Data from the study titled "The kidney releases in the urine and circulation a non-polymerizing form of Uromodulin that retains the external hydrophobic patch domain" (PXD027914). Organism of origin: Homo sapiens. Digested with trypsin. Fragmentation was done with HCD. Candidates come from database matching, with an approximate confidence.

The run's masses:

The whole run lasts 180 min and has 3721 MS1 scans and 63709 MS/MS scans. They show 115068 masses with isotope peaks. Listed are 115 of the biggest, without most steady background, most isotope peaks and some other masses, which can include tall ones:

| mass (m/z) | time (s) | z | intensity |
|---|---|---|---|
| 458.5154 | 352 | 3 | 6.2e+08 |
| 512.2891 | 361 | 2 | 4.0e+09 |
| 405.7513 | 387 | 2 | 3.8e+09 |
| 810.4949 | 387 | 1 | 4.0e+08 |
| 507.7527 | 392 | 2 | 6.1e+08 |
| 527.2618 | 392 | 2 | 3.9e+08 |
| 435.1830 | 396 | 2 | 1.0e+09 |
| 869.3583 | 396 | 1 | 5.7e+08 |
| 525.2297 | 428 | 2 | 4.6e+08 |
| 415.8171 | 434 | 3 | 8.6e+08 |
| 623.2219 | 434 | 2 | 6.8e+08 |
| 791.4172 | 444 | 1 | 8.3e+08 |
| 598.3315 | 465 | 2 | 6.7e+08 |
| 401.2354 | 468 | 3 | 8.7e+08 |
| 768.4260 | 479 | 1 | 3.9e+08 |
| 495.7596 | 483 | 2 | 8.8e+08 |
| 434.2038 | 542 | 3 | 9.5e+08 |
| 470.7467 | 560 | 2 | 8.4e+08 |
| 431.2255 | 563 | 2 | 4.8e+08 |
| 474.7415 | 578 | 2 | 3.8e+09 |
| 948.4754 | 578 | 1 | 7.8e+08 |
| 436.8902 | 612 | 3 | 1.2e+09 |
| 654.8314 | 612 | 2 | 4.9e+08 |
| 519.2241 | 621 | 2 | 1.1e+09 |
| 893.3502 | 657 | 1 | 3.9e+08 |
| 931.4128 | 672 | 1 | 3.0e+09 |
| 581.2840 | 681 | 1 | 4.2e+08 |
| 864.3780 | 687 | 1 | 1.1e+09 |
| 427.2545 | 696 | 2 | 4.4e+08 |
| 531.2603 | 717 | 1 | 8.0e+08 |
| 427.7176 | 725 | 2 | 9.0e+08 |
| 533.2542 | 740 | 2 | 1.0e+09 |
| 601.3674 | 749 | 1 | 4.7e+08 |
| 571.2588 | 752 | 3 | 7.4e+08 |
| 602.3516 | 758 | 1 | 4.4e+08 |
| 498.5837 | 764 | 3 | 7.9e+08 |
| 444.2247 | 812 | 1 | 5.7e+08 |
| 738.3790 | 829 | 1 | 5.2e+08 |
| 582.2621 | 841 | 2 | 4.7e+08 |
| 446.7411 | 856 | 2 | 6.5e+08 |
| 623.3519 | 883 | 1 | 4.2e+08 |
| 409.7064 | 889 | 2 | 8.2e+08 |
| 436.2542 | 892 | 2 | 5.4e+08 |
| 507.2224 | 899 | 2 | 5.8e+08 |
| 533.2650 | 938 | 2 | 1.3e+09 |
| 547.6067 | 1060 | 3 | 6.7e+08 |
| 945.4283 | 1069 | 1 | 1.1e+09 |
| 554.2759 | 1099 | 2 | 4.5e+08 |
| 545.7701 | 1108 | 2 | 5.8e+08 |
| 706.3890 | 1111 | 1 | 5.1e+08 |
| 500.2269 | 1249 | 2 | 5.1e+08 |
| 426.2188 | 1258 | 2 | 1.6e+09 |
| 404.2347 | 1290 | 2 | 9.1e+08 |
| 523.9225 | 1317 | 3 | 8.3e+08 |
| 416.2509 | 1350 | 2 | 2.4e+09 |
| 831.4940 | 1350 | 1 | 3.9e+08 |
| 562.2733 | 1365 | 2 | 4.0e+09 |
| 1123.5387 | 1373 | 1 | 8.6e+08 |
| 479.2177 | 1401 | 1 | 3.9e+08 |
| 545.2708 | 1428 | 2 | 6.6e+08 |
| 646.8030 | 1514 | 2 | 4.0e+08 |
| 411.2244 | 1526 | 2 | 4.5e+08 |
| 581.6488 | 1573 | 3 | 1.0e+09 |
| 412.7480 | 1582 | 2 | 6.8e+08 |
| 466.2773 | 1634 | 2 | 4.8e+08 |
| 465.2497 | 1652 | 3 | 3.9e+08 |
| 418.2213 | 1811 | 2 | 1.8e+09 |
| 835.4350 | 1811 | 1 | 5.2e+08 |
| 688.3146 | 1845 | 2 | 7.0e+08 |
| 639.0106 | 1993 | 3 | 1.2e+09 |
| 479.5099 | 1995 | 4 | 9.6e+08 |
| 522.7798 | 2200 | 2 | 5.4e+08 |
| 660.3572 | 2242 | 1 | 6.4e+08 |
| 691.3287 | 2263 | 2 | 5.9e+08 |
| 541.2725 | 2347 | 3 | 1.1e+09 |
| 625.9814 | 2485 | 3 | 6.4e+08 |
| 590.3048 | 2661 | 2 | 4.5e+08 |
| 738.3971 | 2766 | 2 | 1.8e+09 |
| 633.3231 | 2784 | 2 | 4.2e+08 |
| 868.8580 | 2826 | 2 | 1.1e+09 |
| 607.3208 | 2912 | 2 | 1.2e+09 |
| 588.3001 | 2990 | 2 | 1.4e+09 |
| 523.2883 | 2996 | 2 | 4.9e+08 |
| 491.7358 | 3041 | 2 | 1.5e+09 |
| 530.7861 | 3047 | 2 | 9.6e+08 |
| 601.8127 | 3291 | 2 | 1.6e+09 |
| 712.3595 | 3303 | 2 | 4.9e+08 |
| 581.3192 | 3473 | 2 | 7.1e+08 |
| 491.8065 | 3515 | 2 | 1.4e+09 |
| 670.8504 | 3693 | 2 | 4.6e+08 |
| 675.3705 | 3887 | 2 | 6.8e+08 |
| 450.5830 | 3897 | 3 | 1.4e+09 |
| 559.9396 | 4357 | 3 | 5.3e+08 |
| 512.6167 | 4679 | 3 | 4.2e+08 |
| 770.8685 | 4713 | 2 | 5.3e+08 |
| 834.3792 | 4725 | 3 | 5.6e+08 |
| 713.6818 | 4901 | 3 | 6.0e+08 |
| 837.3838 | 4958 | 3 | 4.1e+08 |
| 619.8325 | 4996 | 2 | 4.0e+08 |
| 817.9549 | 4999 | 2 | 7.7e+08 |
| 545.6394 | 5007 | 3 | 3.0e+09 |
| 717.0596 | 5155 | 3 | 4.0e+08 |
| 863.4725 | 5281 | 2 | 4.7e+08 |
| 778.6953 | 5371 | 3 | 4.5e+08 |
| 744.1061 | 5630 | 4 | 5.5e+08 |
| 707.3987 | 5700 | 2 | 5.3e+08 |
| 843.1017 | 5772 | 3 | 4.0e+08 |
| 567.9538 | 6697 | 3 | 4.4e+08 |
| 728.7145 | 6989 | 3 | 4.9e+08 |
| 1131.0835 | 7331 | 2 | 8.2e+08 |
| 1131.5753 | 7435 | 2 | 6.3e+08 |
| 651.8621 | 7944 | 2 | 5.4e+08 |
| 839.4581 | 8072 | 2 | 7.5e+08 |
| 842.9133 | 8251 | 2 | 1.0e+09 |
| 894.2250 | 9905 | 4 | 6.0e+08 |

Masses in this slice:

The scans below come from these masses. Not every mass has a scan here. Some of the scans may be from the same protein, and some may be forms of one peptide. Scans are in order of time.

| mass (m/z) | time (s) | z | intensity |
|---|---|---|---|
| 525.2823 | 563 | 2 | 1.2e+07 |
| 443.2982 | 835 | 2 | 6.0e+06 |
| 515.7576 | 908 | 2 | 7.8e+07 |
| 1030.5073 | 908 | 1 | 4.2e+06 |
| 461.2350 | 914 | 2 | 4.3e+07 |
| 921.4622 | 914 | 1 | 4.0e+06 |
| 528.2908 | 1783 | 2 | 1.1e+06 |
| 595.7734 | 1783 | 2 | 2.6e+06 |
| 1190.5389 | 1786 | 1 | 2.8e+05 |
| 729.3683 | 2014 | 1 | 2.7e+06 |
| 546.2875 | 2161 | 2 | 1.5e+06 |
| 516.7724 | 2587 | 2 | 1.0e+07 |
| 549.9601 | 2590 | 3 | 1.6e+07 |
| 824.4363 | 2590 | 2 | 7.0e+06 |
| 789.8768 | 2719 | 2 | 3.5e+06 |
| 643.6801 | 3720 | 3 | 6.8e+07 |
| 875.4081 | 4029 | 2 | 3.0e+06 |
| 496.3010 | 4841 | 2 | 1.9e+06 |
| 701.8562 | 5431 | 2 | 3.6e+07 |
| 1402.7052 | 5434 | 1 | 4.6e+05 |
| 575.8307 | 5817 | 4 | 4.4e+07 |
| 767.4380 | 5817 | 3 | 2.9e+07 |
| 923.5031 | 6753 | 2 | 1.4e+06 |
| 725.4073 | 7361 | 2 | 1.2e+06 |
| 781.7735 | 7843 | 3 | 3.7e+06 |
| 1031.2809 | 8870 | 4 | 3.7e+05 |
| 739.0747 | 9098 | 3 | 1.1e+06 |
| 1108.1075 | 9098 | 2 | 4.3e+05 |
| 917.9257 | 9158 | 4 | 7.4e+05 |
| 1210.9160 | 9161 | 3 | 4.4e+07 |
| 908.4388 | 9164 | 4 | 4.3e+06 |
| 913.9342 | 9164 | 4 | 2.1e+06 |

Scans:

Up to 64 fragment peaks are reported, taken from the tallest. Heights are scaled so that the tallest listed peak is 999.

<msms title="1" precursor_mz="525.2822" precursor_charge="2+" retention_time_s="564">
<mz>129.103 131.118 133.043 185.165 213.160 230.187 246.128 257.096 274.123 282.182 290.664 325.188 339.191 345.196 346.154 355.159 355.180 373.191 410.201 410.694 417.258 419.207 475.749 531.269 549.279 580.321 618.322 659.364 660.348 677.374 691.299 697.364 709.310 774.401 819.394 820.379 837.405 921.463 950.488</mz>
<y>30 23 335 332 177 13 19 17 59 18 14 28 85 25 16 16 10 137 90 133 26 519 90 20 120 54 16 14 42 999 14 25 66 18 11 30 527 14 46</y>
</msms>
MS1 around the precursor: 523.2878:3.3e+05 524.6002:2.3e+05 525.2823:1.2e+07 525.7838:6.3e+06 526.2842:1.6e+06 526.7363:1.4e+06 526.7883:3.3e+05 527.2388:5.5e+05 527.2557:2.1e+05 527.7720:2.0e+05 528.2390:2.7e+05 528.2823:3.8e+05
Annotated peaks:
129.103 y1-H2O
133.043 immonium C(cam)
185.165 a2
213.160 b2
246.128 int LC[Carbamidomethyl]-CO
274.123 int LC[Carbamidomethyl]
290.664 y4²⁺
339.191 y5²⁺
345.196 a3
355.180 b3-H2O
373.191 b3
410.694 y6-NH3²⁺
417.258 y3
419.207 y6²⁺
475.749 y7²⁺
531.269 int PYNR
580.321 y4
660.348 y5-NH3
677.374 y5
820.379 y6-NH3
837.405 y6
950.488 y7
Likeliest peptide: VLC[Carbamidomethyl]PYNRK
Probability correct: 99%
From: Polymeric immunoglobulin receptor (PIGR, P01833)

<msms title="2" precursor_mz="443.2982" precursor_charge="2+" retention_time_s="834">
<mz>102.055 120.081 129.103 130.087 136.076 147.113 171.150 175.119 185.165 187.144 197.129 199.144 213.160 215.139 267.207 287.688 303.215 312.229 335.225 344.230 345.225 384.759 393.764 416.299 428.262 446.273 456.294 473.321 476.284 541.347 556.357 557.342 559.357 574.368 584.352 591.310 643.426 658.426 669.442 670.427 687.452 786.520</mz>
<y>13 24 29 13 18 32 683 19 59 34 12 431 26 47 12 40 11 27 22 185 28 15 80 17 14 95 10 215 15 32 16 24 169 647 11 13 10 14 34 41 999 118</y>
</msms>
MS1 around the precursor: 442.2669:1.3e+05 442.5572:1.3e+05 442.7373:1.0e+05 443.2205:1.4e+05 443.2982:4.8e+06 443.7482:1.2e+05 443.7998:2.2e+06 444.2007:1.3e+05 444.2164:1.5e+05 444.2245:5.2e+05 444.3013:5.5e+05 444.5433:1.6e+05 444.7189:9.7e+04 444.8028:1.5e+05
Annotated peaks:
129.103 y1-H2O
130.087 y1-NH3
147.113 y1
171.150 a2
185.165 int VI-CO
187.144 int IT-CO
197.129 int IT-H2O
199.144 b2
213.160 int VI
215.139 int IT
287.688 y5²⁺
303.215 y2
312.229 b3
335.225 y6-H2O²⁺
344.230 y6²⁺
384.759 y7-H2O²⁺
393.764 y7²⁺
416.299 y3
428.262 int TGLR
456.294 y4-NH3
473.321 y4
556.357 y5-H2O
557.342 y5-NH3
574.368 y5
669.442 y6-H2O
670.427 y6-NH3
687.452 y6
786.520 y7
Likeliest peptide: VVITGLRK
Probability correct: 99%
From: Polymeric immunoglobulin receptor (PIGR, P01833)

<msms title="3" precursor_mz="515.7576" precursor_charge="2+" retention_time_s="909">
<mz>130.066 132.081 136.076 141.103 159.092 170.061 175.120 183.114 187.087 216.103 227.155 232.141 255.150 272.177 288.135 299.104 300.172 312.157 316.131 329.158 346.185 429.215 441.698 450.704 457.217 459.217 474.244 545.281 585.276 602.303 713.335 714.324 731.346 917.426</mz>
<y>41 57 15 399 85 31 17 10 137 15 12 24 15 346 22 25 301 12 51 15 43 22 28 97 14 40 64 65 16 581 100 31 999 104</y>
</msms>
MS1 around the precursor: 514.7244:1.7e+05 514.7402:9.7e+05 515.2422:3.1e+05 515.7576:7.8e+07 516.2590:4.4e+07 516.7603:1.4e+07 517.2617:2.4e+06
Annotated peaks:
159.092 immonium W
175.120 y1
232.141 y2
272.177 a2
288.135 int WE-CO
300.172 b2
316.131 int WE
329.158 y3-NH3
346.185 y3
429.215 b3
450.704 y8-NH3²⁺
457.217 y4-NH3
459.217 y8²⁺
474.244 y4
545.281 y5
585.276 y6-NH3
602.303 y6
713.335 y7-H2O
714.324 y7-NH3
731.346 y7
917.426 y8
Likeliest peptide: LWEGAQNGR
Probability correct: 99%
From: Polymeric immunoglobulin receptor (PIGR, P01833)

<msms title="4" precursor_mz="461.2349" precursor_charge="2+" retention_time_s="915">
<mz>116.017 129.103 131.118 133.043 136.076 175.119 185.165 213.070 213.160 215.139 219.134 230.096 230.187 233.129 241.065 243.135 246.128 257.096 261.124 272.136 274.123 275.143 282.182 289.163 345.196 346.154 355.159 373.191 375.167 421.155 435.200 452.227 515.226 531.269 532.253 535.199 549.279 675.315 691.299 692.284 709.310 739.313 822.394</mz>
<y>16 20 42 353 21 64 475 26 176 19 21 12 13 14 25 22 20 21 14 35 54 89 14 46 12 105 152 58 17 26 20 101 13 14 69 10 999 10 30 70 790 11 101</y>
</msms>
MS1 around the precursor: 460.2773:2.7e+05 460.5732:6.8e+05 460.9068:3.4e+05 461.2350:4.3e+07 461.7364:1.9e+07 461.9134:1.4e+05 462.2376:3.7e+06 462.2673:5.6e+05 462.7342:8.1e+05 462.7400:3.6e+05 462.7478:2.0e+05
Compared with scan 1, the neutral mass is about 128.09 Da lighter. The peaks in common include that scan's b2 and b3. Shifted by that mass, divided by the ion's charge: scan 1's y3 to 289.163 (y2 here), y4 to 452.227 (y3 here), y5 to 549.279 (y4 here), y5²⁺ to 275.143 (y4²⁺ here), y6 to 709.310 (y5 here).
Annotated peaks:
133.043 immonium C(cam)
136.076 immonium Y
175.119 y1
185.165 a2
213.160 b2
233.129 int PY-CO
246.128 int LC[Carbamidomethyl]-CO
261.124 int PY
272.136 y2-NH3
274.123 int LC[Carbamidomethyl]
275.143 y4²⁺
289.163 y2
345.196 a3
355.159 y5²⁺
373.191 b3
375.167 int PYN
421.155 int C[Carbamidomethyl]PY
435.200 y3-NH3
452.227 y3
531.269 y4-H2O
532.253 y4-NH3
535.199 int C[Carbamidomethyl]PYN
549.279 y4
692.284 y5-NH3
709.310 y5
822.394 y6
Likeliest peptide: VLC[Carbamidomethyl]PYNR
Probability correct: 99%
From: Polymeric immunoglobulin receptor (PIGR, P01833) (or a close relative)

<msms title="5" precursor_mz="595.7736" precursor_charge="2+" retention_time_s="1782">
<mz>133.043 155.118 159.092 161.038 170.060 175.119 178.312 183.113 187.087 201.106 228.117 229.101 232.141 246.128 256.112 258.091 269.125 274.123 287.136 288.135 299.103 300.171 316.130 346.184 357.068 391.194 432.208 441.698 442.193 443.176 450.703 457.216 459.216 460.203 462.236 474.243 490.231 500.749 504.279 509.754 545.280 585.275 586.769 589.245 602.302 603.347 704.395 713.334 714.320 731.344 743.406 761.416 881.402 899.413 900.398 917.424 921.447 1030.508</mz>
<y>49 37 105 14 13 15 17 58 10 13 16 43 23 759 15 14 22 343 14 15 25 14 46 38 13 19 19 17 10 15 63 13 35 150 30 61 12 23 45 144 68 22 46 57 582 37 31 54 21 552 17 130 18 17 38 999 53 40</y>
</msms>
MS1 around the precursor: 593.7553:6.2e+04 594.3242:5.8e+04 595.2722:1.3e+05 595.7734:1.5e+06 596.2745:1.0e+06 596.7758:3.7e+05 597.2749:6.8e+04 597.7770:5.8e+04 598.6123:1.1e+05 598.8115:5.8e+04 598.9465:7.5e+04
Relative to scan 3, the neutral mass is about 160.03 Da heavier. Recurring here: scan 3's y2, y3, y4, y5, y6, y7, y8 and y8²⁺. Moved by the same mass: that scan's b2 to 460.203 (b3 here), b3 to 589.245 (b4 here).
Annotated peaks:
133.043 a1
159.092 immonium W
175.119 y1
232.141 y2
246.128 a2
256.112 b2-H2O
274.123 b2
288.135 int WE-CO
300.171 int LW
316.130 int WE
346.184 y3
432.208 a3
442.193 b3-H2O
450.703 y8-NH3²⁺
457.216 y4-NH3
459.216 y8²⁺
460.203 b3
474.243 y4
545.280 y5
585.275 y6-NH3
586.769 precursor-H2O²⁺
589.245 b4
602.302 y6
713.334 y7-H2O
714.320 y7-NH3
731.344 y7
899.413 y8-H2O
900.398 y8-NH3
917.424 y8
1030.508 y9
Likeliest peptide: C[Carbamidomethyl]LWEGAQNGR
Probability correct: 99%
From: Polymeric immunoglobulin receptor (PIGR, P01833)

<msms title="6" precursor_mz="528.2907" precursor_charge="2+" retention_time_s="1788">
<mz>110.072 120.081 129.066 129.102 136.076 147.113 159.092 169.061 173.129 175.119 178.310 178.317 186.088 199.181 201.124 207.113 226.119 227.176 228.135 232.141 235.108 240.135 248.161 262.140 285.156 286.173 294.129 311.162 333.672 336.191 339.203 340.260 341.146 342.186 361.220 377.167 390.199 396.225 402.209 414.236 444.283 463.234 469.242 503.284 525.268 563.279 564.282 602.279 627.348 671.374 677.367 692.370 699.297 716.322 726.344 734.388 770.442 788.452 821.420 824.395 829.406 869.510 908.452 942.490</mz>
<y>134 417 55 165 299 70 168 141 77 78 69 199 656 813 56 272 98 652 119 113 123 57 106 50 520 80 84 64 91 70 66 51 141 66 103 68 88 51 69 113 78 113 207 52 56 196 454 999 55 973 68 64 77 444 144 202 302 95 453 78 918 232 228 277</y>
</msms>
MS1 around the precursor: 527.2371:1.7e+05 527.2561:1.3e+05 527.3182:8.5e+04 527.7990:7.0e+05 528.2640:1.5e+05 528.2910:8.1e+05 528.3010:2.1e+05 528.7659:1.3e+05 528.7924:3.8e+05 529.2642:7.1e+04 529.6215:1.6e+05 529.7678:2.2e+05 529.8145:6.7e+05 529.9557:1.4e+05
Annotated peaks:
199.181 a2
227.176 b2
262.140 y2
340.260 b3
341.146 int PQD
377.167 y3
463.234 y8-NH3²⁺
469.242 int PQDK
602.279 y5
699.297 y6-NH3
716.322 y6
829.406 y7
942.490 y8
Likeliest peptide: ILLNPQDKD
Probability correct: 99%
From: Polymeric immunoglobulin receptor (PIGR, P01833)

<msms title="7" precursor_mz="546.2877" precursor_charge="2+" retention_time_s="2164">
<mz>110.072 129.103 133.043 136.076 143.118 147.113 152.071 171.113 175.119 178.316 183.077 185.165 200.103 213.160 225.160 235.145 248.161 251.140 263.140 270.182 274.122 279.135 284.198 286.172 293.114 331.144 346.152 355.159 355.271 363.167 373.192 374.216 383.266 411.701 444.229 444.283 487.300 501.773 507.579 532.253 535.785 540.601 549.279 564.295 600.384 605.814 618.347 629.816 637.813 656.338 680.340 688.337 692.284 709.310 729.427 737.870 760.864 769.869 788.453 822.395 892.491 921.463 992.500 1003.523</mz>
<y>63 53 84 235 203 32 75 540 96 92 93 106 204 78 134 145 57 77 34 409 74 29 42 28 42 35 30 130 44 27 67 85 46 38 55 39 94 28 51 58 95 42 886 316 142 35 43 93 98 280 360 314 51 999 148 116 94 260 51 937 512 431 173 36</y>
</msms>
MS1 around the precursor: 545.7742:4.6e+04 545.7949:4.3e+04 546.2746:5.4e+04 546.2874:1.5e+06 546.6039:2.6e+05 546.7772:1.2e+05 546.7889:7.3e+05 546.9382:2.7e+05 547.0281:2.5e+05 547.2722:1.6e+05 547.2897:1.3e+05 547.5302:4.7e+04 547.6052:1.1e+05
Relative to scan 4, this peptide measures about 170.11 Da heavier. Recurring here: that scan's y1, y4, y5, y5²⁺ and y6. Moved by the same mass: that scan's b2 to 383.266 (b4 here).
Annotated peaks:
133.043 immonium C(cam)
136.076 immonium Y
143.118 a2
171.113 b2
175.119 y1
185.165 int VL-CO
213.160 int VL
270.182 b3
274.122 int LC[Carbamidomethyl]
284.198 int AVL
355.159 y5²⁺
355.271 a4
373.192 int VLC[Carbamidomethyl]
383.266 b4
411.701 y6²⁺
444.229 int AVLC[Carbamidomethyl]
532.253 y4-NH3
549.279 y4
692.284 y5-NH3
709.310 y5
822.395 y6
921.463 y7
992.500 y8
Likeliest peptide: VAVLC[Carbamidomethyl]PYNR
Probability correct: 99%
From: Polymeric immunoglobulin receptor (PIGR, P01833)

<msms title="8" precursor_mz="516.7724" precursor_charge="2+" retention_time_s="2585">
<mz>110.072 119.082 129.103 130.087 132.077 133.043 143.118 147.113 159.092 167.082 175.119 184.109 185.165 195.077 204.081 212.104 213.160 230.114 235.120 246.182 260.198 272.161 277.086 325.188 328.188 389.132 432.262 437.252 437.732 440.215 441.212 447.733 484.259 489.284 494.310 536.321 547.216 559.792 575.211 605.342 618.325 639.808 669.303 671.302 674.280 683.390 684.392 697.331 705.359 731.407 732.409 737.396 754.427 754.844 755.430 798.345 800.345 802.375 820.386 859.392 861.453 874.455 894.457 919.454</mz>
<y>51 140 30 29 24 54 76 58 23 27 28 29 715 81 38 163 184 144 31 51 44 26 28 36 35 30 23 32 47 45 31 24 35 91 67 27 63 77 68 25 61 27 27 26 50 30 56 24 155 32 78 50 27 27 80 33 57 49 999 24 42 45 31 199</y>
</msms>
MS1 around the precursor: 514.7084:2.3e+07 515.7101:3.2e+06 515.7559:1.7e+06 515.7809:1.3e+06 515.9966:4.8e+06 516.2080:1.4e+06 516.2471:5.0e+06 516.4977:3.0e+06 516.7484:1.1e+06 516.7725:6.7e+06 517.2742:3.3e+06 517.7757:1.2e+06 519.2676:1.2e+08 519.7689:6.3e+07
Annotated peaks:
129.103 y1-H2O
130.087 y1-NH3
147.113 y1
159.092 immonium W
185.165 a2
213.160 b2
246.182 y2
328.188 b3
389.132 int DSEG
432.262 y3
489.284 y4
618.325 y5
705.359 y6
802.375 y7-H2O
820.386 y7
919.454 y8
Likeliest peptide: LVDSEGWVK
Probability correct: 99%
From: Polymeric immunoglobulin receptor (PIGR, P01833)

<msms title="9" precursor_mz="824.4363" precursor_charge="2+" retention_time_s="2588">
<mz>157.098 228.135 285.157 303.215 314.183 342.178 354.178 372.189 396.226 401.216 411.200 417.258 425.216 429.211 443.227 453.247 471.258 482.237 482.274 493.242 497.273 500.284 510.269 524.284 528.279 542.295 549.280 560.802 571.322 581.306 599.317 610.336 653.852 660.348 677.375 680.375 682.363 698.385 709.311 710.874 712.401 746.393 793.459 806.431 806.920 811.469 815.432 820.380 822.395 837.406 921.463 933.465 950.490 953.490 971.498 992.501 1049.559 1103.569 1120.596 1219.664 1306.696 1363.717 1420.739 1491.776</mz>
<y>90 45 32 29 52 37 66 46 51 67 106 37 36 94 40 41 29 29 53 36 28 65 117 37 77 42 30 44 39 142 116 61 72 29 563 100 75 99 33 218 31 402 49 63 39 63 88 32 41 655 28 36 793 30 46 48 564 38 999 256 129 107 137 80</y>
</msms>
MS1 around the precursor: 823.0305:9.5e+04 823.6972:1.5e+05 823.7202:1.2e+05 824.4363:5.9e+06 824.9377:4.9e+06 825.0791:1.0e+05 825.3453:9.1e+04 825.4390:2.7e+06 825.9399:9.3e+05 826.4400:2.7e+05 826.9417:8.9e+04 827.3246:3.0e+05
Against scan 1, this peptide measures about 598.31 Da heavier. The peaks in common include that scan's y3, y5, y6 and y7. Moved by the same mass: scan 1's b2 to 811.469 (b10 here), b3 to 971.498 (b11 here).
Annotated peaks:
157.098 b2
228.135 b3
285.157 b4
303.215 y2
314.183 a5
342.178 b5
401.216 a6
411.200 b6-H2O
417.258 y3
429.211 b6
500.284 a7
510.269 b7-H2O
528.279 b7
560.802 y9²⁺
571.322 a8
581.306 b8-H2O
599.317 b8
610.336 y10²⁺
653.852 y11²⁺
660.348 y5-NH3
677.375 y5
680.375 b9-H2O
682.363 y12²⁺
698.385 b9
710.874 y13²⁺
746.393 y14²⁺
793.459 b10-H2O
811.469 b10
815.432 precursor-H2O²⁺
820.380 y6-NH3
837.406 y6
933.465 y7-NH3
950.490 y7
953.490 b11-H2O
971.498 b11
1049.559 y8
1103.569 y9-NH3
1120.596 y9
1219.664 y10
1306.696 y11
1363.717 y12
1420.739 y13
1491.776 y14
Likeliest peptide: GVAGGSVAVLC[Carbamidomethyl]PYNRK
Probability correct: 99%
From: Polymeric immunoglobulin receptor (PIGR, P01833)

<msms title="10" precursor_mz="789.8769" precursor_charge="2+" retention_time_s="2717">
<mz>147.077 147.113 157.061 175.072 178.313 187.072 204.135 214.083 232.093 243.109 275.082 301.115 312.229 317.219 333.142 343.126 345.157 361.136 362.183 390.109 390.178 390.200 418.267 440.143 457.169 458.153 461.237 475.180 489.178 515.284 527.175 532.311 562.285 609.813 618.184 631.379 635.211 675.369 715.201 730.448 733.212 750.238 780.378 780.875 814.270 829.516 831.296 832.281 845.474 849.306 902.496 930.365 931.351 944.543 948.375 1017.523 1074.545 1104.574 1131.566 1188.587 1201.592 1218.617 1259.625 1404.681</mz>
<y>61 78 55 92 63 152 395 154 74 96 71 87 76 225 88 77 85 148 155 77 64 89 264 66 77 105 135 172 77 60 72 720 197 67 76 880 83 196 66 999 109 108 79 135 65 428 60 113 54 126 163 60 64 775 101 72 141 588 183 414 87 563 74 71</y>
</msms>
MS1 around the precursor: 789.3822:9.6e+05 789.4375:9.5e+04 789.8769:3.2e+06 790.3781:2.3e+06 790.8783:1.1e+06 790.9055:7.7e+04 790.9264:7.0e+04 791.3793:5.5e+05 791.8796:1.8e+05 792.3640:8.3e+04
Annotated peaks:
147.077 a2
147.113 y1
157.061 b2-H2O
175.072 b2
187.072 int GE
204.135 y2
214.083 b3-H2O
232.093 b3
275.082 int NC[Carbamidomethyl]
301.115 int GEN
317.219 y3
333.142 a4
343.126 b4-H2O
361.136 b4
390.109 int NC[Carbamidomethyl]D
418.267 y4
457.169 b5-H2O
458.153 b5-NH3
475.180 b5
489.178 int NC[Carbamidomethyl]DV
515.284 y5-NH3
532.311 y5
609.813 y11²⁺
618.184 b6-NH3
631.379 y6
635.211 b6
730.448 y7
733.212 b7-NH3
750.238 b7
780.875 precursor-H2O²⁺
829.516 y8
831.296 b8-H2O
832.281 b8-NH3
849.306 b8
930.365 b9-H2O
931.351 b9-NH3
944.543 y9
948.375 b9
1104.574 y10
1201.592 y11-NH3
1218.617 y11
1404.681 y13
Likeliest peptide: SSGENC[Carbamidomethyl]DVVVNTLGK
Probability correct: 99%
From: Polymeric immunoglobulin receptor (PIGR, P01833)

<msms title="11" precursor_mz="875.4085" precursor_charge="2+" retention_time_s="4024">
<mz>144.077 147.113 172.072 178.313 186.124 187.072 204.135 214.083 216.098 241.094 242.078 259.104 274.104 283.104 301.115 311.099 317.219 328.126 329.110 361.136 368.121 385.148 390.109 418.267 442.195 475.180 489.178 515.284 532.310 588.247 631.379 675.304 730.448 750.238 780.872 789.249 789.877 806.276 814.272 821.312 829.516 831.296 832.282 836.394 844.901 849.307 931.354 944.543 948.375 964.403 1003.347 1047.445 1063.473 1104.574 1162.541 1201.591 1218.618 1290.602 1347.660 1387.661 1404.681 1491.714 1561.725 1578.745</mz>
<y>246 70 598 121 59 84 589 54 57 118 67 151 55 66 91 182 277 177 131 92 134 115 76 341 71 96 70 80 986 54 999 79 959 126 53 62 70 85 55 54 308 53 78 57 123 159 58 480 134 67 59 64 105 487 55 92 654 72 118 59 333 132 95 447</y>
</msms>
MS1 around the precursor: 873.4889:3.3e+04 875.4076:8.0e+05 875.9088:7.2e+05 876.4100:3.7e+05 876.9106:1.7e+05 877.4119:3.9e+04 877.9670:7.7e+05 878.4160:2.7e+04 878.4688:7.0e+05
Compared with scan 10, this peptide measures about 171.06 Da heavier. The peaks in common include scan 10's y5, y6, y7, y8, y9, y10, y11 and y13. Moved by the same mass: scan 10's b6 to 806.276 (b7 here).
Annotated peaks:
144.077 a1
147.113 y1
172.072 b1
186.124 y2-H2O
187.072 int GE
204.135 y2
216.098 int NT
241.094 b2-H2O
242.078 b2-NH3
259.104 b2
274.104 int SGE
283.104 int GEN-H2O
301.115 int GEN
317.219 y3
328.126 b3-H2O
329.110 b3-NH3
361.136 int SSGE
385.148 b4-H2O
390.109 int NC[Carbamidomethyl]D
418.267 y4
489.178 int NC[Carbamidomethyl]DV
515.284 y5-NH3
532.310 y5
631.379 y6
730.448 y7
780.872 y15-H2O²⁺
789.249 b7-NH3
789.877 y15²⁺
806.276 b7
829.516 y8
944.543 y9
1003.347 b9-NH3
1104.574 y10
1201.591 y11-NH3
1218.618 y11
1347.660 y12
1387.661 y13-NH3
1404.681 y13
1491.714 y14
1561.725 y15-NH3
1578.745 y15
Likeliest peptide: [Carbamyl]-QSSGENC[Carbamidomethyl]DVVVNTLGK
Probability correct: 70%
Other possibilities: something unlisted - 30%
From: Polymeric immunoglobulin receptor (PIGR, P01833), if the peptide is right

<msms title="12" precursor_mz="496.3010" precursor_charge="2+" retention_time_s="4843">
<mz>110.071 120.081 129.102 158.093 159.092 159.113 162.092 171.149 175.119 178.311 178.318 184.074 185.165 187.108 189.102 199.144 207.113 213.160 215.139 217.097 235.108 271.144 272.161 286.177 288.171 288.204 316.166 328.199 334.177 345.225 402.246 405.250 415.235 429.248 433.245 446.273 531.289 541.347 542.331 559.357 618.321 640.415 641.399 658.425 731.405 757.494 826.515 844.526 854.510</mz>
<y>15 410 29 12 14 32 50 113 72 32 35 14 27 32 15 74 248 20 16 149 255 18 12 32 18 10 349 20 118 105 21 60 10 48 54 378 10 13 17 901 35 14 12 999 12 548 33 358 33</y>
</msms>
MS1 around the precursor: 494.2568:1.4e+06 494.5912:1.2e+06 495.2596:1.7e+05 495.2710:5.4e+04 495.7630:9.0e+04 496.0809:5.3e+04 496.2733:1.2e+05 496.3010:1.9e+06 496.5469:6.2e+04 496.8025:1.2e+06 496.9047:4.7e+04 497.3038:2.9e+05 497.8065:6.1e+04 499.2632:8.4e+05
Annotated peaks:
120.081 immonium F
158.093 y1-NH3
159.113 int SV-CO
171.149 int VV-CO
175.119 y1
185.165 int VI-CO
187.108 int SV
199.144 int VV
207.113 a2
213.160 int VI
215.139 int IT
217.097 b2-H2O
235.108 b2
272.161 int ITG
286.177 int SVV
288.204 y2
316.166 b3-H2O
328.199 y3-NH3
334.177 b3
345.225 y3
405.250 a4
415.235 b4-H2O
429.248 y4-NH3
433.245 b4
446.273 y4
541.347 y5-H2O
542.331 y5-NH3
559.357 y5
640.415 y6-H2O
641.399 y6-NH3
658.425 y6
757.494 y7
826.515 y8-H2O
844.526 y8
Likeliest peptide: FSVVITGLR
Probability correct: 99%
From: Polymeric immunoglobulin receptor (PIGR, P01833)

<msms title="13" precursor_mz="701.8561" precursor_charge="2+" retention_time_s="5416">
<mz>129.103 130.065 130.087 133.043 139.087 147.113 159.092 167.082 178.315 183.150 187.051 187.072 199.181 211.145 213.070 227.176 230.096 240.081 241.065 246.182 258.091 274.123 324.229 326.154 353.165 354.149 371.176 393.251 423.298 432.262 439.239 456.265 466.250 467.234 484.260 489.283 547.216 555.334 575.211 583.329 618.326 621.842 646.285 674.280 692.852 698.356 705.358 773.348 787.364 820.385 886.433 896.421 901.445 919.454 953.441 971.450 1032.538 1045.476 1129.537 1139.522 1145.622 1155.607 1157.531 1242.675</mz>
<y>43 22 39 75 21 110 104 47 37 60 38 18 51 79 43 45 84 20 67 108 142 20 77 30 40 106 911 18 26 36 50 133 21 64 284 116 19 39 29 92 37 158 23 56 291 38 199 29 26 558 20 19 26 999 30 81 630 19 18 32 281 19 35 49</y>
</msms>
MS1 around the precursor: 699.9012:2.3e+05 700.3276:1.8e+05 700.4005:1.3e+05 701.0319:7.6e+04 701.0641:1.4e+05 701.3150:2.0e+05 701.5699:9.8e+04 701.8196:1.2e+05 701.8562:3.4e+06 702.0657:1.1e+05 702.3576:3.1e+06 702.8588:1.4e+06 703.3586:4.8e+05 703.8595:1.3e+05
Compared with scan 8, this peptide measures about 370.17 Da heavier. Recurring here: scan 8's y1, y2, y3, y4, y5, y6, y7 and y8. Moved by the same mass: scan 8's b2 to 583.329 (b5 here), b3 to 698.356 (b6 here).
Annotated peaks:
129.103 y1-H2O
130.087 y1-NH3
133.043 a1
147.113 y1
159.092 immonium W
183.150 int PL-CO
187.072 int EG
199.181 int LL-CO
211.145 int PL
227.176 int LL
230.096 a2
240.081 b2-H2O
246.182 y2
258.091 b2
324.229 int PLL
353.165 b3-H2O
371.176 b3
423.298 int PLLV
432.262 y3
456.265 a4
466.250 b4-H2O
484.260 b4
489.283 y4
555.334 a5
583.329 b5
618.326 y5
621.842 y11²⁺
692.852 precursor-H2O²⁺
698.356 b6
705.358 y6
820.385 y7
896.421 b8-H2O
901.445 y8-H2O
919.454 y8
953.441 b9-H2O
971.450 b9
1032.538 y9
1129.537 a10
1139.522 b10-H2O
1145.622 y10
1157.531 b10
1242.675 y11
Likeliest peptide: C[Carbamidomethyl]PLLVDSEGWVK
Probability correct: 99%
From: Polymeric immunoglobulin receptor (PIGR, P01833)

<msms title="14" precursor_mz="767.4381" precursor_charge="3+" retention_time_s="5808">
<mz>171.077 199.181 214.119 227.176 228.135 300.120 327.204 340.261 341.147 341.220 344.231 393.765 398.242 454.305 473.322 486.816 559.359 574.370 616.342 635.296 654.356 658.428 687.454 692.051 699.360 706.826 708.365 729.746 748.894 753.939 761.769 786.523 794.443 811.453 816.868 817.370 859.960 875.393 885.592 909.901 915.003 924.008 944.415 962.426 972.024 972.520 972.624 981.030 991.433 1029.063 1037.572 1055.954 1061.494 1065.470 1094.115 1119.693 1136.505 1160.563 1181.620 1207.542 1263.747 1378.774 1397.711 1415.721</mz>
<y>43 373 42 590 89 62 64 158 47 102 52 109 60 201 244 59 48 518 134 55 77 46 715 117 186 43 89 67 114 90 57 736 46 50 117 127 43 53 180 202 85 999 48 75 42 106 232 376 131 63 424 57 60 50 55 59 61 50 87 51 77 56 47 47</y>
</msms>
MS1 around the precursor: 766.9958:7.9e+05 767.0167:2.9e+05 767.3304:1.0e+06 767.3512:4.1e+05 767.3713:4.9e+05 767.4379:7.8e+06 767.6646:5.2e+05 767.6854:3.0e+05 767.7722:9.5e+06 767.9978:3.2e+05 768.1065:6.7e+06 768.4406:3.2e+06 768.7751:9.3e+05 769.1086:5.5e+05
Compared with scan 2, the neutral mass is about 1414.71 Da heavier. The peaks in common include scan 2's y4, y5, y6, y6²⁺, y7 and y7²⁺.
Annotated peaks:
199.181 a2
227.176 b2
228.135 int LN
340.261 b3
341.147 int PQD
341.220 int LLN
344.231 y6²⁺
393.765 y7²⁺
454.305 b4
473.322 y4
486.816 y9²⁺
574.370 y5
654.356 y18³⁺
687.454 y6
692.051 y19³⁺
699.360 b13-H2O²⁺
708.365 b13²⁺
729.746 y20³⁺
748.894 b14-H2O²⁺
753.939 y14²⁺
761.769 precursor-NH3³⁺
786.523 y7
794.443 b7
811.453 y15²⁺
885.592 y8
915.003 y17-H2O²⁺
924.008 y17²⁺
972.024 y18-H2O²⁺
972.520 y18-NH3²⁺
972.624 y9
981.030 y18²⁺
1029.063 y19-NH3²⁺
1037.572 b9
1094.115 y20²⁺
1119.693 y10
1181.620 b11
1263.747 y12
1378.774 y13
1397.711 b13-H2O
1415.721 b13
Likeliest peptide: ILLNPQDKDGSFSVVITGLRK
Probability correct: 99%
From: Polymeric immunoglobulin receptor (PIGR, P01833)

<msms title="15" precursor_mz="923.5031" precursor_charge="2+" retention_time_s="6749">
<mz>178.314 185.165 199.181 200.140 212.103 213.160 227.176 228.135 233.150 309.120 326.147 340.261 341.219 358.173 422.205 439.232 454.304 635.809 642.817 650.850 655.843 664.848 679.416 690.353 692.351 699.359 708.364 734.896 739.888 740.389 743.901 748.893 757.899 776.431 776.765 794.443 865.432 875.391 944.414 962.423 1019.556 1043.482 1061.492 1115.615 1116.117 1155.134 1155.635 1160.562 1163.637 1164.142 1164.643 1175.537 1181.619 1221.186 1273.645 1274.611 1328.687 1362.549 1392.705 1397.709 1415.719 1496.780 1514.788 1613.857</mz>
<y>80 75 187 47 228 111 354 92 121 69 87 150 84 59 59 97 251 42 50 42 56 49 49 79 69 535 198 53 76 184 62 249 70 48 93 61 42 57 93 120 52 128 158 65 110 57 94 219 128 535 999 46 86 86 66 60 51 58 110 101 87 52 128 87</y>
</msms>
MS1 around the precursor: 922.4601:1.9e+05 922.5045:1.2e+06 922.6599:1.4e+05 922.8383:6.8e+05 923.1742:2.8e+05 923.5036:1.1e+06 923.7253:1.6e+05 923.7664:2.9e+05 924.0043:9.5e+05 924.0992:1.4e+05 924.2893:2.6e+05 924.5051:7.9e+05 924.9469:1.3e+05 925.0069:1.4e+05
Compared with scan 14, this peptide measures about 454.30 Da lighter. Recurring here: scan 14's b2, b3, b4, b7, b11, b13 and b13²⁺. Shifted by that mass: that scan's y6 to 233.150 (y2 here).
Annotated peaks:
199.181 a2
227.176 b2
233.150 y2
340.261 b3
341.219 int LLN
454.304 b4
655.843 b12-H2O²⁺
664.848 b12²⁺
679.416 b6
699.359 b13-H2O²⁺
708.364 b13²⁺
748.893 b14-H2O²⁺
757.899 b14²⁺
776.431 b7-H2O
794.443 b7
1019.556 b9-H2O
1181.619 b11
1328.687 b12
1392.705 y13
1397.709 b13-H2O
1415.719 b13
1496.780 b14-H2O
1514.788 b14
1613.857 b15
Likeliest peptide: ILLNPQDKDGSFSVVIT
Probability correct: 99%
From: Polymeric immunoglobulin receptor (PIGR, P01833)

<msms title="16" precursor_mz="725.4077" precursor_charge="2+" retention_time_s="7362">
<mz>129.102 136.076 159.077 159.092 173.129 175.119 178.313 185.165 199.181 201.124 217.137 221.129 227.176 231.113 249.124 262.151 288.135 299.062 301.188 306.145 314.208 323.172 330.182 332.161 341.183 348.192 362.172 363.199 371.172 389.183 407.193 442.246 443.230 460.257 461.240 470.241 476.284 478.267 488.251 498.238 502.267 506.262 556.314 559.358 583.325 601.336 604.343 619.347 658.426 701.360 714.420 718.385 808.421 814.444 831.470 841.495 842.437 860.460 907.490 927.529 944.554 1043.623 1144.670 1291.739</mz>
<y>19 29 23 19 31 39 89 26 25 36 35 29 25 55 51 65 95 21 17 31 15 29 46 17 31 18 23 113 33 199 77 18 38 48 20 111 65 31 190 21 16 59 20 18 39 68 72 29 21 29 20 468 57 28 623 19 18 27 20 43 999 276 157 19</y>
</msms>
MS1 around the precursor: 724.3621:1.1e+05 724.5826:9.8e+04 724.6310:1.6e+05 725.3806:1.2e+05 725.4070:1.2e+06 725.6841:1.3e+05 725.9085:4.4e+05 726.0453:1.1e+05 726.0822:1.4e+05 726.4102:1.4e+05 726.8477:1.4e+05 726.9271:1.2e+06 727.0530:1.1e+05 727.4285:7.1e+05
Annotated peaks:
159.077 b2
173.129 int TV-CO
175.119 y1
199.181 int IL-CO
201.124 int TV
221.129 int TF-CO
227.176 int IL
231.113 int TF-H2O
249.124 int TF
262.151 y2
288.135 b3-H2O
306.145 b3
314.208 int TVI
330.182 int FTV-H2O
348.192 int FTV
363.199 y3
389.183 b4-H2O
407.193 b4
476.284 y4
478.267 a5
488.251 b5-H2O
506.262 b5
601.336 b6-H2O
604.343 y5
619.347 b6
701.360 y6-NH3
714.420 b7-H2O
718.385 y6
814.444 y7-NH3
831.470 y7
927.529 y8-NH3
944.554 y8
1043.623 y9
1144.670 y10
1291.739 y11
Likeliest peptide: GTFTVILNQLTSR
Probability correct: 99%
From: Polymeric immunoglobulin receptor (PIGR, P01833)

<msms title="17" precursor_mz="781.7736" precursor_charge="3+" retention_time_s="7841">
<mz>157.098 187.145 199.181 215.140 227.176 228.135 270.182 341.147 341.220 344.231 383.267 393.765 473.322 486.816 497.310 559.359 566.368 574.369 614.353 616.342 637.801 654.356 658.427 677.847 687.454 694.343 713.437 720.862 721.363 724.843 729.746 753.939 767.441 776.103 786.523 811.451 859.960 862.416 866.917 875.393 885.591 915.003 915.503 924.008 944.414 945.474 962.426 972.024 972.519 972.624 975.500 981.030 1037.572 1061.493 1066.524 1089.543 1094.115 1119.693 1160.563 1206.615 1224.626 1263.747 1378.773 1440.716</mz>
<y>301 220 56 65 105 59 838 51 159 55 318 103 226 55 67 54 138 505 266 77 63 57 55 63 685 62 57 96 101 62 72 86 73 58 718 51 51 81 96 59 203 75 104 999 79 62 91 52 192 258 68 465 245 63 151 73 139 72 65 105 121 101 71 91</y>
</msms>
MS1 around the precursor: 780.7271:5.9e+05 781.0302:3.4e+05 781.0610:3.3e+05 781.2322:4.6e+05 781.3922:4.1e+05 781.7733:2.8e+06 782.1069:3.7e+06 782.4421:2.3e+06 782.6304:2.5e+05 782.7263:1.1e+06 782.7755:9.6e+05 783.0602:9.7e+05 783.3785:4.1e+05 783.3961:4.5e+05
Against scan 14, the neutral mass is about 43.01 Da heavier. The peaks in common include scan 14's y13, y14²⁺, y15²⁺, y17²⁺, y18²⁺, y18³⁺, y20²⁺ and y20³⁺. Shifted by that mass: scan 14's b2 to 270.182, b3 to 383.267, b4 to 497.310, b11 to 1224.626.
Annotated peaks:
157.098 b1
187.145 int IT-CO
199.181 int LL-CO
215.140 int IT
227.176 int LL
228.135 int LN
270.182 b2
341.147 int PQD
341.220 int LLN
344.231 y6²⁺
383.267 b3
393.765 y7²⁺
473.322 y4
486.816 y9²⁺
497.310 b4
574.369 y5
654.356 y18³⁺
687.454 y6
720.862 b13-H2O²⁺
721.363 b13-H2O²⁺ 13C
729.746 y20³⁺
753.939 y14²⁺
776.103 precursor-NH3³⁺
786.523 y7
811.451 y15²⁺
885.591 y8
915.003 y17-H2O²⁺
915.503 y17-NH3²⁺
924.008 y17²⁺
972.024 y18-H2O²⁺
972.519 y18-NH3²⁺
972.624 y9
981.030 y18²⁺
1037.572 y19²⁺
1094.115 y20²⁺
1119.693 y10
1206.615 b11-H2O
1224.626 b11
1263.747 y12
1378.773 y13
1440.716 b13-H2O
Likeliest peptide: [Carbamyl]-ILLNPQDKDGSFSVVITGLRK
Probability correct: 85%
Other possibilities: something unlisted - 15%
From: Polymeric immunoglobulin receptor (PIGR, P01833)

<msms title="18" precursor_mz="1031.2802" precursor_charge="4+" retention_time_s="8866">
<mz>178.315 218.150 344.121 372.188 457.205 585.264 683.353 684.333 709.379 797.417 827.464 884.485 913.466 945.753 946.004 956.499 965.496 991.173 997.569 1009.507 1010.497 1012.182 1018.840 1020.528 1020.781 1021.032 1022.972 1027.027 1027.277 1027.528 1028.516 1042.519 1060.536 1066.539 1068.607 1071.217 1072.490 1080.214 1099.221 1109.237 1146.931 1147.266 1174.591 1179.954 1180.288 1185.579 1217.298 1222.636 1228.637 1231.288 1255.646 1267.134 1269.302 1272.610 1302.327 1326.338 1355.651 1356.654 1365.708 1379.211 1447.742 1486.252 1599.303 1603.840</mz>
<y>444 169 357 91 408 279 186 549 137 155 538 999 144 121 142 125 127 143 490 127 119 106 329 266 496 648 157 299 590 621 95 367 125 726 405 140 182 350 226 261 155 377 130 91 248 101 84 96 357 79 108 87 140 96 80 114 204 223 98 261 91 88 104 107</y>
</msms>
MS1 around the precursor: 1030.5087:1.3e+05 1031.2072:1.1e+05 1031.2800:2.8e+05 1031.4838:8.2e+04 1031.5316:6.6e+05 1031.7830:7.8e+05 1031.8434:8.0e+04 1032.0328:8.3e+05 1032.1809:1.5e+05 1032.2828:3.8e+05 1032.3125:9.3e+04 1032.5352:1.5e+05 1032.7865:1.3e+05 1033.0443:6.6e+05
Annotated peaks:
218.150 y2
344.121 b3
457.205 b4
585.264 b5
683.353 y13²⁺
684.333 b6
709.379 y20³⁺
797.417 b7
827.464 y8
884.485 y9
965.496 b25³⁺
991.173 y27³⁺
997.569 y10
1018.840 b26³⁺
1027.027 precursor-NH3⁴⁺
1027.277 precursor-NH3⁴⁺ 13C
1027.528 precursor-NH3⁴⁺ 13C2
1042.519 b27³⁺
1066.539 y29³⁺
1068.607 y11
1080.214 b28³⁺
1099.221 b29³⁺
1109.237 y30³⁺
1146.931 y31³⁺
1147.266 y31³⁺ 13C
1174.591 b31³⁺
1179.954 y32³⁺
1180.288 y32³⁺ 13C
1222.636 y33³⁺
1228.637 y12
1231.288 b33³⁺
1267.134 y23²⁺
1269.302 b34³⁺
1302.327 b35³⁺
1365.708 y13
1379.211 b24²⁺
1447.742 b25²⁺
1486.252 y27²⁺
1599.303 y29²⁺
Likeliest peptide: [Carbamyl]-NADLQVLKPEPELVYEDLRGSVTFHC[Carbamidomethyl]ALGPEVANVAK
Probability correct: 85%
Other possibilities: something unlisted - 15%
From: Polymeric immunoglobulin receptor (PIGR, P01833)

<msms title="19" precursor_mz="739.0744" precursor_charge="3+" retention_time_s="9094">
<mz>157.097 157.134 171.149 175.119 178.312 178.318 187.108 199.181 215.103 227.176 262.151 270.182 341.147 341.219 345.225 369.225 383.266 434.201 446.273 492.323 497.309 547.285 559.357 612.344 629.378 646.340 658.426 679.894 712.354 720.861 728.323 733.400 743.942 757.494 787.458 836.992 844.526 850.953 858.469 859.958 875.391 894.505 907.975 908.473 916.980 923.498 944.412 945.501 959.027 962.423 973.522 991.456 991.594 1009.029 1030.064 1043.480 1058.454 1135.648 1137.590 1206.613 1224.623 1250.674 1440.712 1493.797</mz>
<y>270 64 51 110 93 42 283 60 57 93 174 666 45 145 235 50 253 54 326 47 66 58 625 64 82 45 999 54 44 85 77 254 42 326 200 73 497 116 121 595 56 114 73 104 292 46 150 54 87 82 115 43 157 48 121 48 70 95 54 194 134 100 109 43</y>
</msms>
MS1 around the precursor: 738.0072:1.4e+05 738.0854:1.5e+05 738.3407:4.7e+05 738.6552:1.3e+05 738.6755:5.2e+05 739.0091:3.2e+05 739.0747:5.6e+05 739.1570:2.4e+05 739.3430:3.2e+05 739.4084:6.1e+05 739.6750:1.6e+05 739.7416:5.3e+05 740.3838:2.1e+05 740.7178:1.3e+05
Relative to scan 17, the neutral mass is about 128.10 Da lighter. The peaks in common include that scan's b1, b2, b3, b4 and b11. Shifted by that mass: that scan's y4 to 345.225 (y3 here), y5 to 446.273 (y4 here), y6 to 559.357 (y5 here), y7 to 658.426 (y6 here), y8 to 757.494 (y7 here).
Annotated peaks:
157.097 b1
175.119 y1
187.108 int SV
199.181 int LL-CO
227.176 int LL
270.182 b2
341.147 int PQD
341.219 int LLN
345.225 y3
383.266 b3
446.273 y4
497.309 b4
559.357 y5
658.426 y6
720.861 b13-H2O²⁺
733.400 precursor-NH3³⁺
757.494 y7
844.526 y8
850.953 y16-H2O²⁺
859.958 y16²⁺
907.975 y17-H2O²⁺
908.473 y17-NH3²⁺
916.980 y17²⁺
973.522 y18²⁺
991.594 y9
1030.064 y19²⁺
1135.648 y11
1137.590 b10
1206.613 b11-H2O
1224.623 b11
1250.674 y12
1440.712 b13-H2O
1493.797 y14
Likeliest peptide: [Carbamyl]-ILLNPQDKDGSFSVVITGLR
Probability correct: 85%
Other possibilities: something unlisted - 15%
From: Polymeric immunoglobulin receptor (PIGR, P01833)

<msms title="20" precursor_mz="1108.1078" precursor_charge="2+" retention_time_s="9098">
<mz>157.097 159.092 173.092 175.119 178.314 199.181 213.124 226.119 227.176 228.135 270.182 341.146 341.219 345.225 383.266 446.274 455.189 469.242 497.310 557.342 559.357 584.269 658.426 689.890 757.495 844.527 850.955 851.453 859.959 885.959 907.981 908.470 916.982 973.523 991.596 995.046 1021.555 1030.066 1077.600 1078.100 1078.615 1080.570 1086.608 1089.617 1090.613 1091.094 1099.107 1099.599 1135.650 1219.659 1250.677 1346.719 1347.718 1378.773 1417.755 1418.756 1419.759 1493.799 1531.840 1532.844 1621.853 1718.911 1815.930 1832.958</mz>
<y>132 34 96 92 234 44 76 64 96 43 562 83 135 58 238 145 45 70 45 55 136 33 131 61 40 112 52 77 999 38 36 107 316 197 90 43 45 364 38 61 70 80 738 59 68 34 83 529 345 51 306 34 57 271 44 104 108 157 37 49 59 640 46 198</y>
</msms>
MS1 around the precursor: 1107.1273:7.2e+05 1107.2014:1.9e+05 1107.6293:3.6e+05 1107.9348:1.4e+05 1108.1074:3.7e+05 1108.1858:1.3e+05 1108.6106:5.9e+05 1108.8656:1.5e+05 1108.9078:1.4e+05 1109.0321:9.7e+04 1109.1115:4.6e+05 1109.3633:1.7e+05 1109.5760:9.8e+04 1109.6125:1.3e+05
The same neutral mass as scan 19, at another charge and at about the same time. Shared peaks include scan 19's y9, y11, y12, y14, y16²⁺, y17²⁺, y18²⁺ and y19²⁺.
Annotated peaks:
157.097 b1
175.119 y1
199.181 int LL-CO
226.119 int PQ
227.176 int LL
228.135 int LN
270.182 b2
341.146 int PQD
341.219 int LLN
345.225 y3
383.266 b3
446.274 y4
455.189 int NPQD
469.242 int PQDK
497.310 b4
559.357 y5
584.269 int PQDKD
658.426 y6
689.890 y13²⁺
757.495 y7
844.527 y8
850.955 y16-H2O²⁺
851.453 y16-NH3²⁺
859.959 y16²⁺
907.981 y17-H2O²⁺
908.470 y17-NH3²⁺
916.982 y17²⁺
973.523 y18²⁺
991.596 y9
1021.555 y19-NH3²⁺
1030.066 y19²⁺
1080.570 b9
1099.107 precursor-H2O²⁺
1099.599 precursor-NH3²⁺
1135.650 y11
1250.677 y12
1378.773 y13
1493.799 y14
1621.853 y15
1718.911 y16
1815.930 y17-NH3
1832.958 y17
Likeliest peptide: [Carbamyl]-ILLNPQDKDGSFSVVITGLR
Probability correct: 90%
From: Polymeric immunoglobulin receptor (PIGR, P01833)

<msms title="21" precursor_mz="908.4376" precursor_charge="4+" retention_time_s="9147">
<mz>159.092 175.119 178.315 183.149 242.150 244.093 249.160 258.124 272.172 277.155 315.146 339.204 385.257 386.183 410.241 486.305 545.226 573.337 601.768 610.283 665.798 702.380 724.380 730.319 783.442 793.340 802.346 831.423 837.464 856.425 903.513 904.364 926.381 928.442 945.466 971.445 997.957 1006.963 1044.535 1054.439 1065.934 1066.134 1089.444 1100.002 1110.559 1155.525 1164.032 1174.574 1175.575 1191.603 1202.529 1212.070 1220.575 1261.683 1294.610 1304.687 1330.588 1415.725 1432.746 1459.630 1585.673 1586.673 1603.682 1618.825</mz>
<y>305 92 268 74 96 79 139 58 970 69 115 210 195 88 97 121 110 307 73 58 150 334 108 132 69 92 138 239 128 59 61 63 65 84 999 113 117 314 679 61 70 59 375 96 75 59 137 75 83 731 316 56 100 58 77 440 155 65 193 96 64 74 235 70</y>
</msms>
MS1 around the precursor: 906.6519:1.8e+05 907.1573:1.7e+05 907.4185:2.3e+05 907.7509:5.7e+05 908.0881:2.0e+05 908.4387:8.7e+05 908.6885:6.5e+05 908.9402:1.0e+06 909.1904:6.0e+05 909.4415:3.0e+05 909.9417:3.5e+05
Annotated peaks:
159.092 immonium W
175.119 y1
242.150 int QL
244.093 int NE
249.160 a2
258.124 int AW
272.172 y2
277.155 b2
315.146 int WQ
339.204 int PIQ
385.257 y3
386.183 int QAW
410.241 int PIQA
486.305 y4
545.226 b10²⁺
573.337 y5
601.768 b11²⁺
665.798 b12²⁺
702.380 y6
724.380 int PIQAWQ
730.319 b13²⁺
793.340 b15-H2O²⁺
802.346 b15²⁺
831.423 y7
904.364 b8
928.442 y8-NH3
945.466 y8
971.445 b18²⁺
997.957 b19-H2O²⁺
1006.963 b19²⁺
1044.535 y9
1089.444 b10
1100.002 b20²⁺
1155.525 b21-NH3²⁺
1164.032 b21²⁺
1174.574 y10-NH3
1175.575 y10-NH3 13C
1191.603 y10
1202.529 b11
1212.070 b22-NH3²⁺
1220.575 b22²⁺
1304.687 y11
1330.588 b12
1415.725 y12-NH3
1432.746 y12
1459.630 b13
1585.673 b15-H2O
1586.673 b15-H2O 13C
1603.682 b15
1618.825 y13
Likeliest peptide: YLC[Carbamidomethyl]GAHSDGQLQEGSPIQAWQLFVNEESTIPR
Probability correct: 99%
From: Polymeric immunoglobulin receptor (PIGR, P01833)

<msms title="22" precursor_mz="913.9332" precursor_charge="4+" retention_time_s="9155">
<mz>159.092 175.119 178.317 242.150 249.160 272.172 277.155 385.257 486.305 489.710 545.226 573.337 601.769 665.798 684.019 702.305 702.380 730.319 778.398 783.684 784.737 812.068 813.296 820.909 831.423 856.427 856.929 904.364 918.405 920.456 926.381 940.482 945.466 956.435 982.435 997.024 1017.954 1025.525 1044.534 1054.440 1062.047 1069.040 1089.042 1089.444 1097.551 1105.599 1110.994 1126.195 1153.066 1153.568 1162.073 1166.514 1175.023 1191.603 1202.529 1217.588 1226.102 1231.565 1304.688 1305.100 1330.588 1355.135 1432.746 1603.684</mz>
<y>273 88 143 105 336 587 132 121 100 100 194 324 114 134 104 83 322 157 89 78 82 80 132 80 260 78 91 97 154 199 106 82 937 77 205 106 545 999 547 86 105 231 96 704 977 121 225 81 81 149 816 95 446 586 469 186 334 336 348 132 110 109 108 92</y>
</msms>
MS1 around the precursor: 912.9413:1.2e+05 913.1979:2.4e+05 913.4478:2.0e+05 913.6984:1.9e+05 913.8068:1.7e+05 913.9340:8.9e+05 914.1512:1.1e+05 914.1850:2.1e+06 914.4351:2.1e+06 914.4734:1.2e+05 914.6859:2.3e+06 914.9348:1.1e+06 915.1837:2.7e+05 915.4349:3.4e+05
Annotated peaks: no assignments
Likeliest peptide: none found

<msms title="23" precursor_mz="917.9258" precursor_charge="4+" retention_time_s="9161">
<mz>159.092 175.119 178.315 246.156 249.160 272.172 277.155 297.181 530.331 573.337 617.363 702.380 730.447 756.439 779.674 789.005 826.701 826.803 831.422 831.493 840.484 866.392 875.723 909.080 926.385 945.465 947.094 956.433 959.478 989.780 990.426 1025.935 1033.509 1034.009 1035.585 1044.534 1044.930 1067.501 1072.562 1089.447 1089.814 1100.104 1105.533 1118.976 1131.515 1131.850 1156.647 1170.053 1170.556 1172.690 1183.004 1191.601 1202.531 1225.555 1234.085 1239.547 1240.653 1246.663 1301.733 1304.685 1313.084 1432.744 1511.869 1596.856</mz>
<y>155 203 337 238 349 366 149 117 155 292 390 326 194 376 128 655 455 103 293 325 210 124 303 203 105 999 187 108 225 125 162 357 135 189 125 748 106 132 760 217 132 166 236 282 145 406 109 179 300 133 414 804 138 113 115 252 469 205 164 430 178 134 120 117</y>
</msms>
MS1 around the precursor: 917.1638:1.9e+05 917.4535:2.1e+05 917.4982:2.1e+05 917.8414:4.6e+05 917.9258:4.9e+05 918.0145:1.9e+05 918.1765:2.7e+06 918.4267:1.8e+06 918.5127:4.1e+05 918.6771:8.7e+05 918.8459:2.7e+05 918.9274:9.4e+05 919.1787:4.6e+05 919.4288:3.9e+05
Annotated peaks: no assignments
Likeliest peptide: no reliable match

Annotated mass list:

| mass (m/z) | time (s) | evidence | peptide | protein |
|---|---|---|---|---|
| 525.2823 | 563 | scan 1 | VLC[Carbamidomethyl]PYNRK | PIGR |
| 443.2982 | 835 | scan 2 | VVITGLRK | PIGR |
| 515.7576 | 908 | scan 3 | LWEGAQNGR | PIGR |
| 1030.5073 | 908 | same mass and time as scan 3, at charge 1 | LWEGAQNGR | PIGR |
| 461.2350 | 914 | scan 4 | VLC[Carbamidomethyl]PYNR | PIGR (or a close relative) |
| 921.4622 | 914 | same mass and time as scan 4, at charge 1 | VLC[Carbamidomethyl]PYNR | PIGR (or a close relative) |
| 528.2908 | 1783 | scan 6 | ILLNPQDKD | PIGR |
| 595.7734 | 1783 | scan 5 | C[Carbamidomethyl]LWEGAQNGR | PIGR |
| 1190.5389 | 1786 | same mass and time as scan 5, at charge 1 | C[Carbamidomethyl]LWEGAQNGR | PIGR |
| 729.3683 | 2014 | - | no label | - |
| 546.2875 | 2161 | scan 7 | VAVLC[Carbamidomethyl]PYNR | PIGR |
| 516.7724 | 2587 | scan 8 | LVDSEGWVK | PIGR |
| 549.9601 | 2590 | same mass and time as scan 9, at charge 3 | GVAGGSVAVLC[Carbamidomethyl]PYNRK | PIGR |
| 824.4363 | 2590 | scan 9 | GVAGGSVAVLC[Carbamidomethyl]PYNRK | PIGR |
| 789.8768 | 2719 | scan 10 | SSGENC[Carbamidomethyl]DVVVNTLGK | PIGR |
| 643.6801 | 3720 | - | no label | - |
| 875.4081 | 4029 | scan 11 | [Carbamyl]-QSSGENC[Carbamidomethyl]DVVVNTLGK (uncertain) | PIGR, if the peptide is right |
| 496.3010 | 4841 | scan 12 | FSVVITGLR | PIGR |
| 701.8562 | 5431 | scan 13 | C[Carbamidomethyl]PLLVDSEGWVK | PIGR |
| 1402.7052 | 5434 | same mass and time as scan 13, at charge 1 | C[Carbamidomethyl]PLLVDSEGWVK | PIGR |
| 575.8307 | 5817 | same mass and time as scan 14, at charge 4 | ILLNPQDKDGSFSVVITGLRK | PIGR |
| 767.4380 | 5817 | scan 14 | ILLNPQDKDGSFSVVITGLRK | PIGR |
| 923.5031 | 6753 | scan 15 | ILLNPQDKDGSFSVVIT | PIGR |
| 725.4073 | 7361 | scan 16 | GTFTVILNQLTSR | PIGR |
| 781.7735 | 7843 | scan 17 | [Carbamyl]-ILLNPQDKDGSFSVVITGLRK | PIGR |
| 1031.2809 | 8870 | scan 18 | [Carbamyl]-NADLQVLKPEPELVYEDLRGSVTFHC[Carbamidomethyl]ALGPEVANVAK | PIGR |
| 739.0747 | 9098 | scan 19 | [Carbamyl]-ILLNPQDKDGSFSVVITGLR | PIGR |
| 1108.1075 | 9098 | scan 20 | [Carbamyl]-ILLNPQDKDGSFSVVITGLR | PIGR |
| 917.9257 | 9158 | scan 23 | no label | - |
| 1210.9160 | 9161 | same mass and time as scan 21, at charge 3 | YLC[Carbamidomethyl]GAHSDGQLQEGSPIQAWQLFVNEESTIPR | PIGR |
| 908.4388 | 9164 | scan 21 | YLC[Carbamidomethyl]GAHSDGQLQEGSPIQAWQLFVNEESTIPR | PIGR |
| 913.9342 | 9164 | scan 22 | no label | - |

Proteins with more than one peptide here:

- Scans 1, 2, 3, 4, 5, 6, 7, 8, 9, 10, 12, 13, 14, 15, 16, 17, 18, 19, 20 and 21: 18 peptides of Polymeric immunoglobulin receptor (PIGR, P01833). These scans cover residues 232-268, 274-288, 297-317, 323-354, 361-376, 385-406 and 422-434 of its 764 residues. 1 of the peptides could also come from a close relative. Scan 11 may belong here too.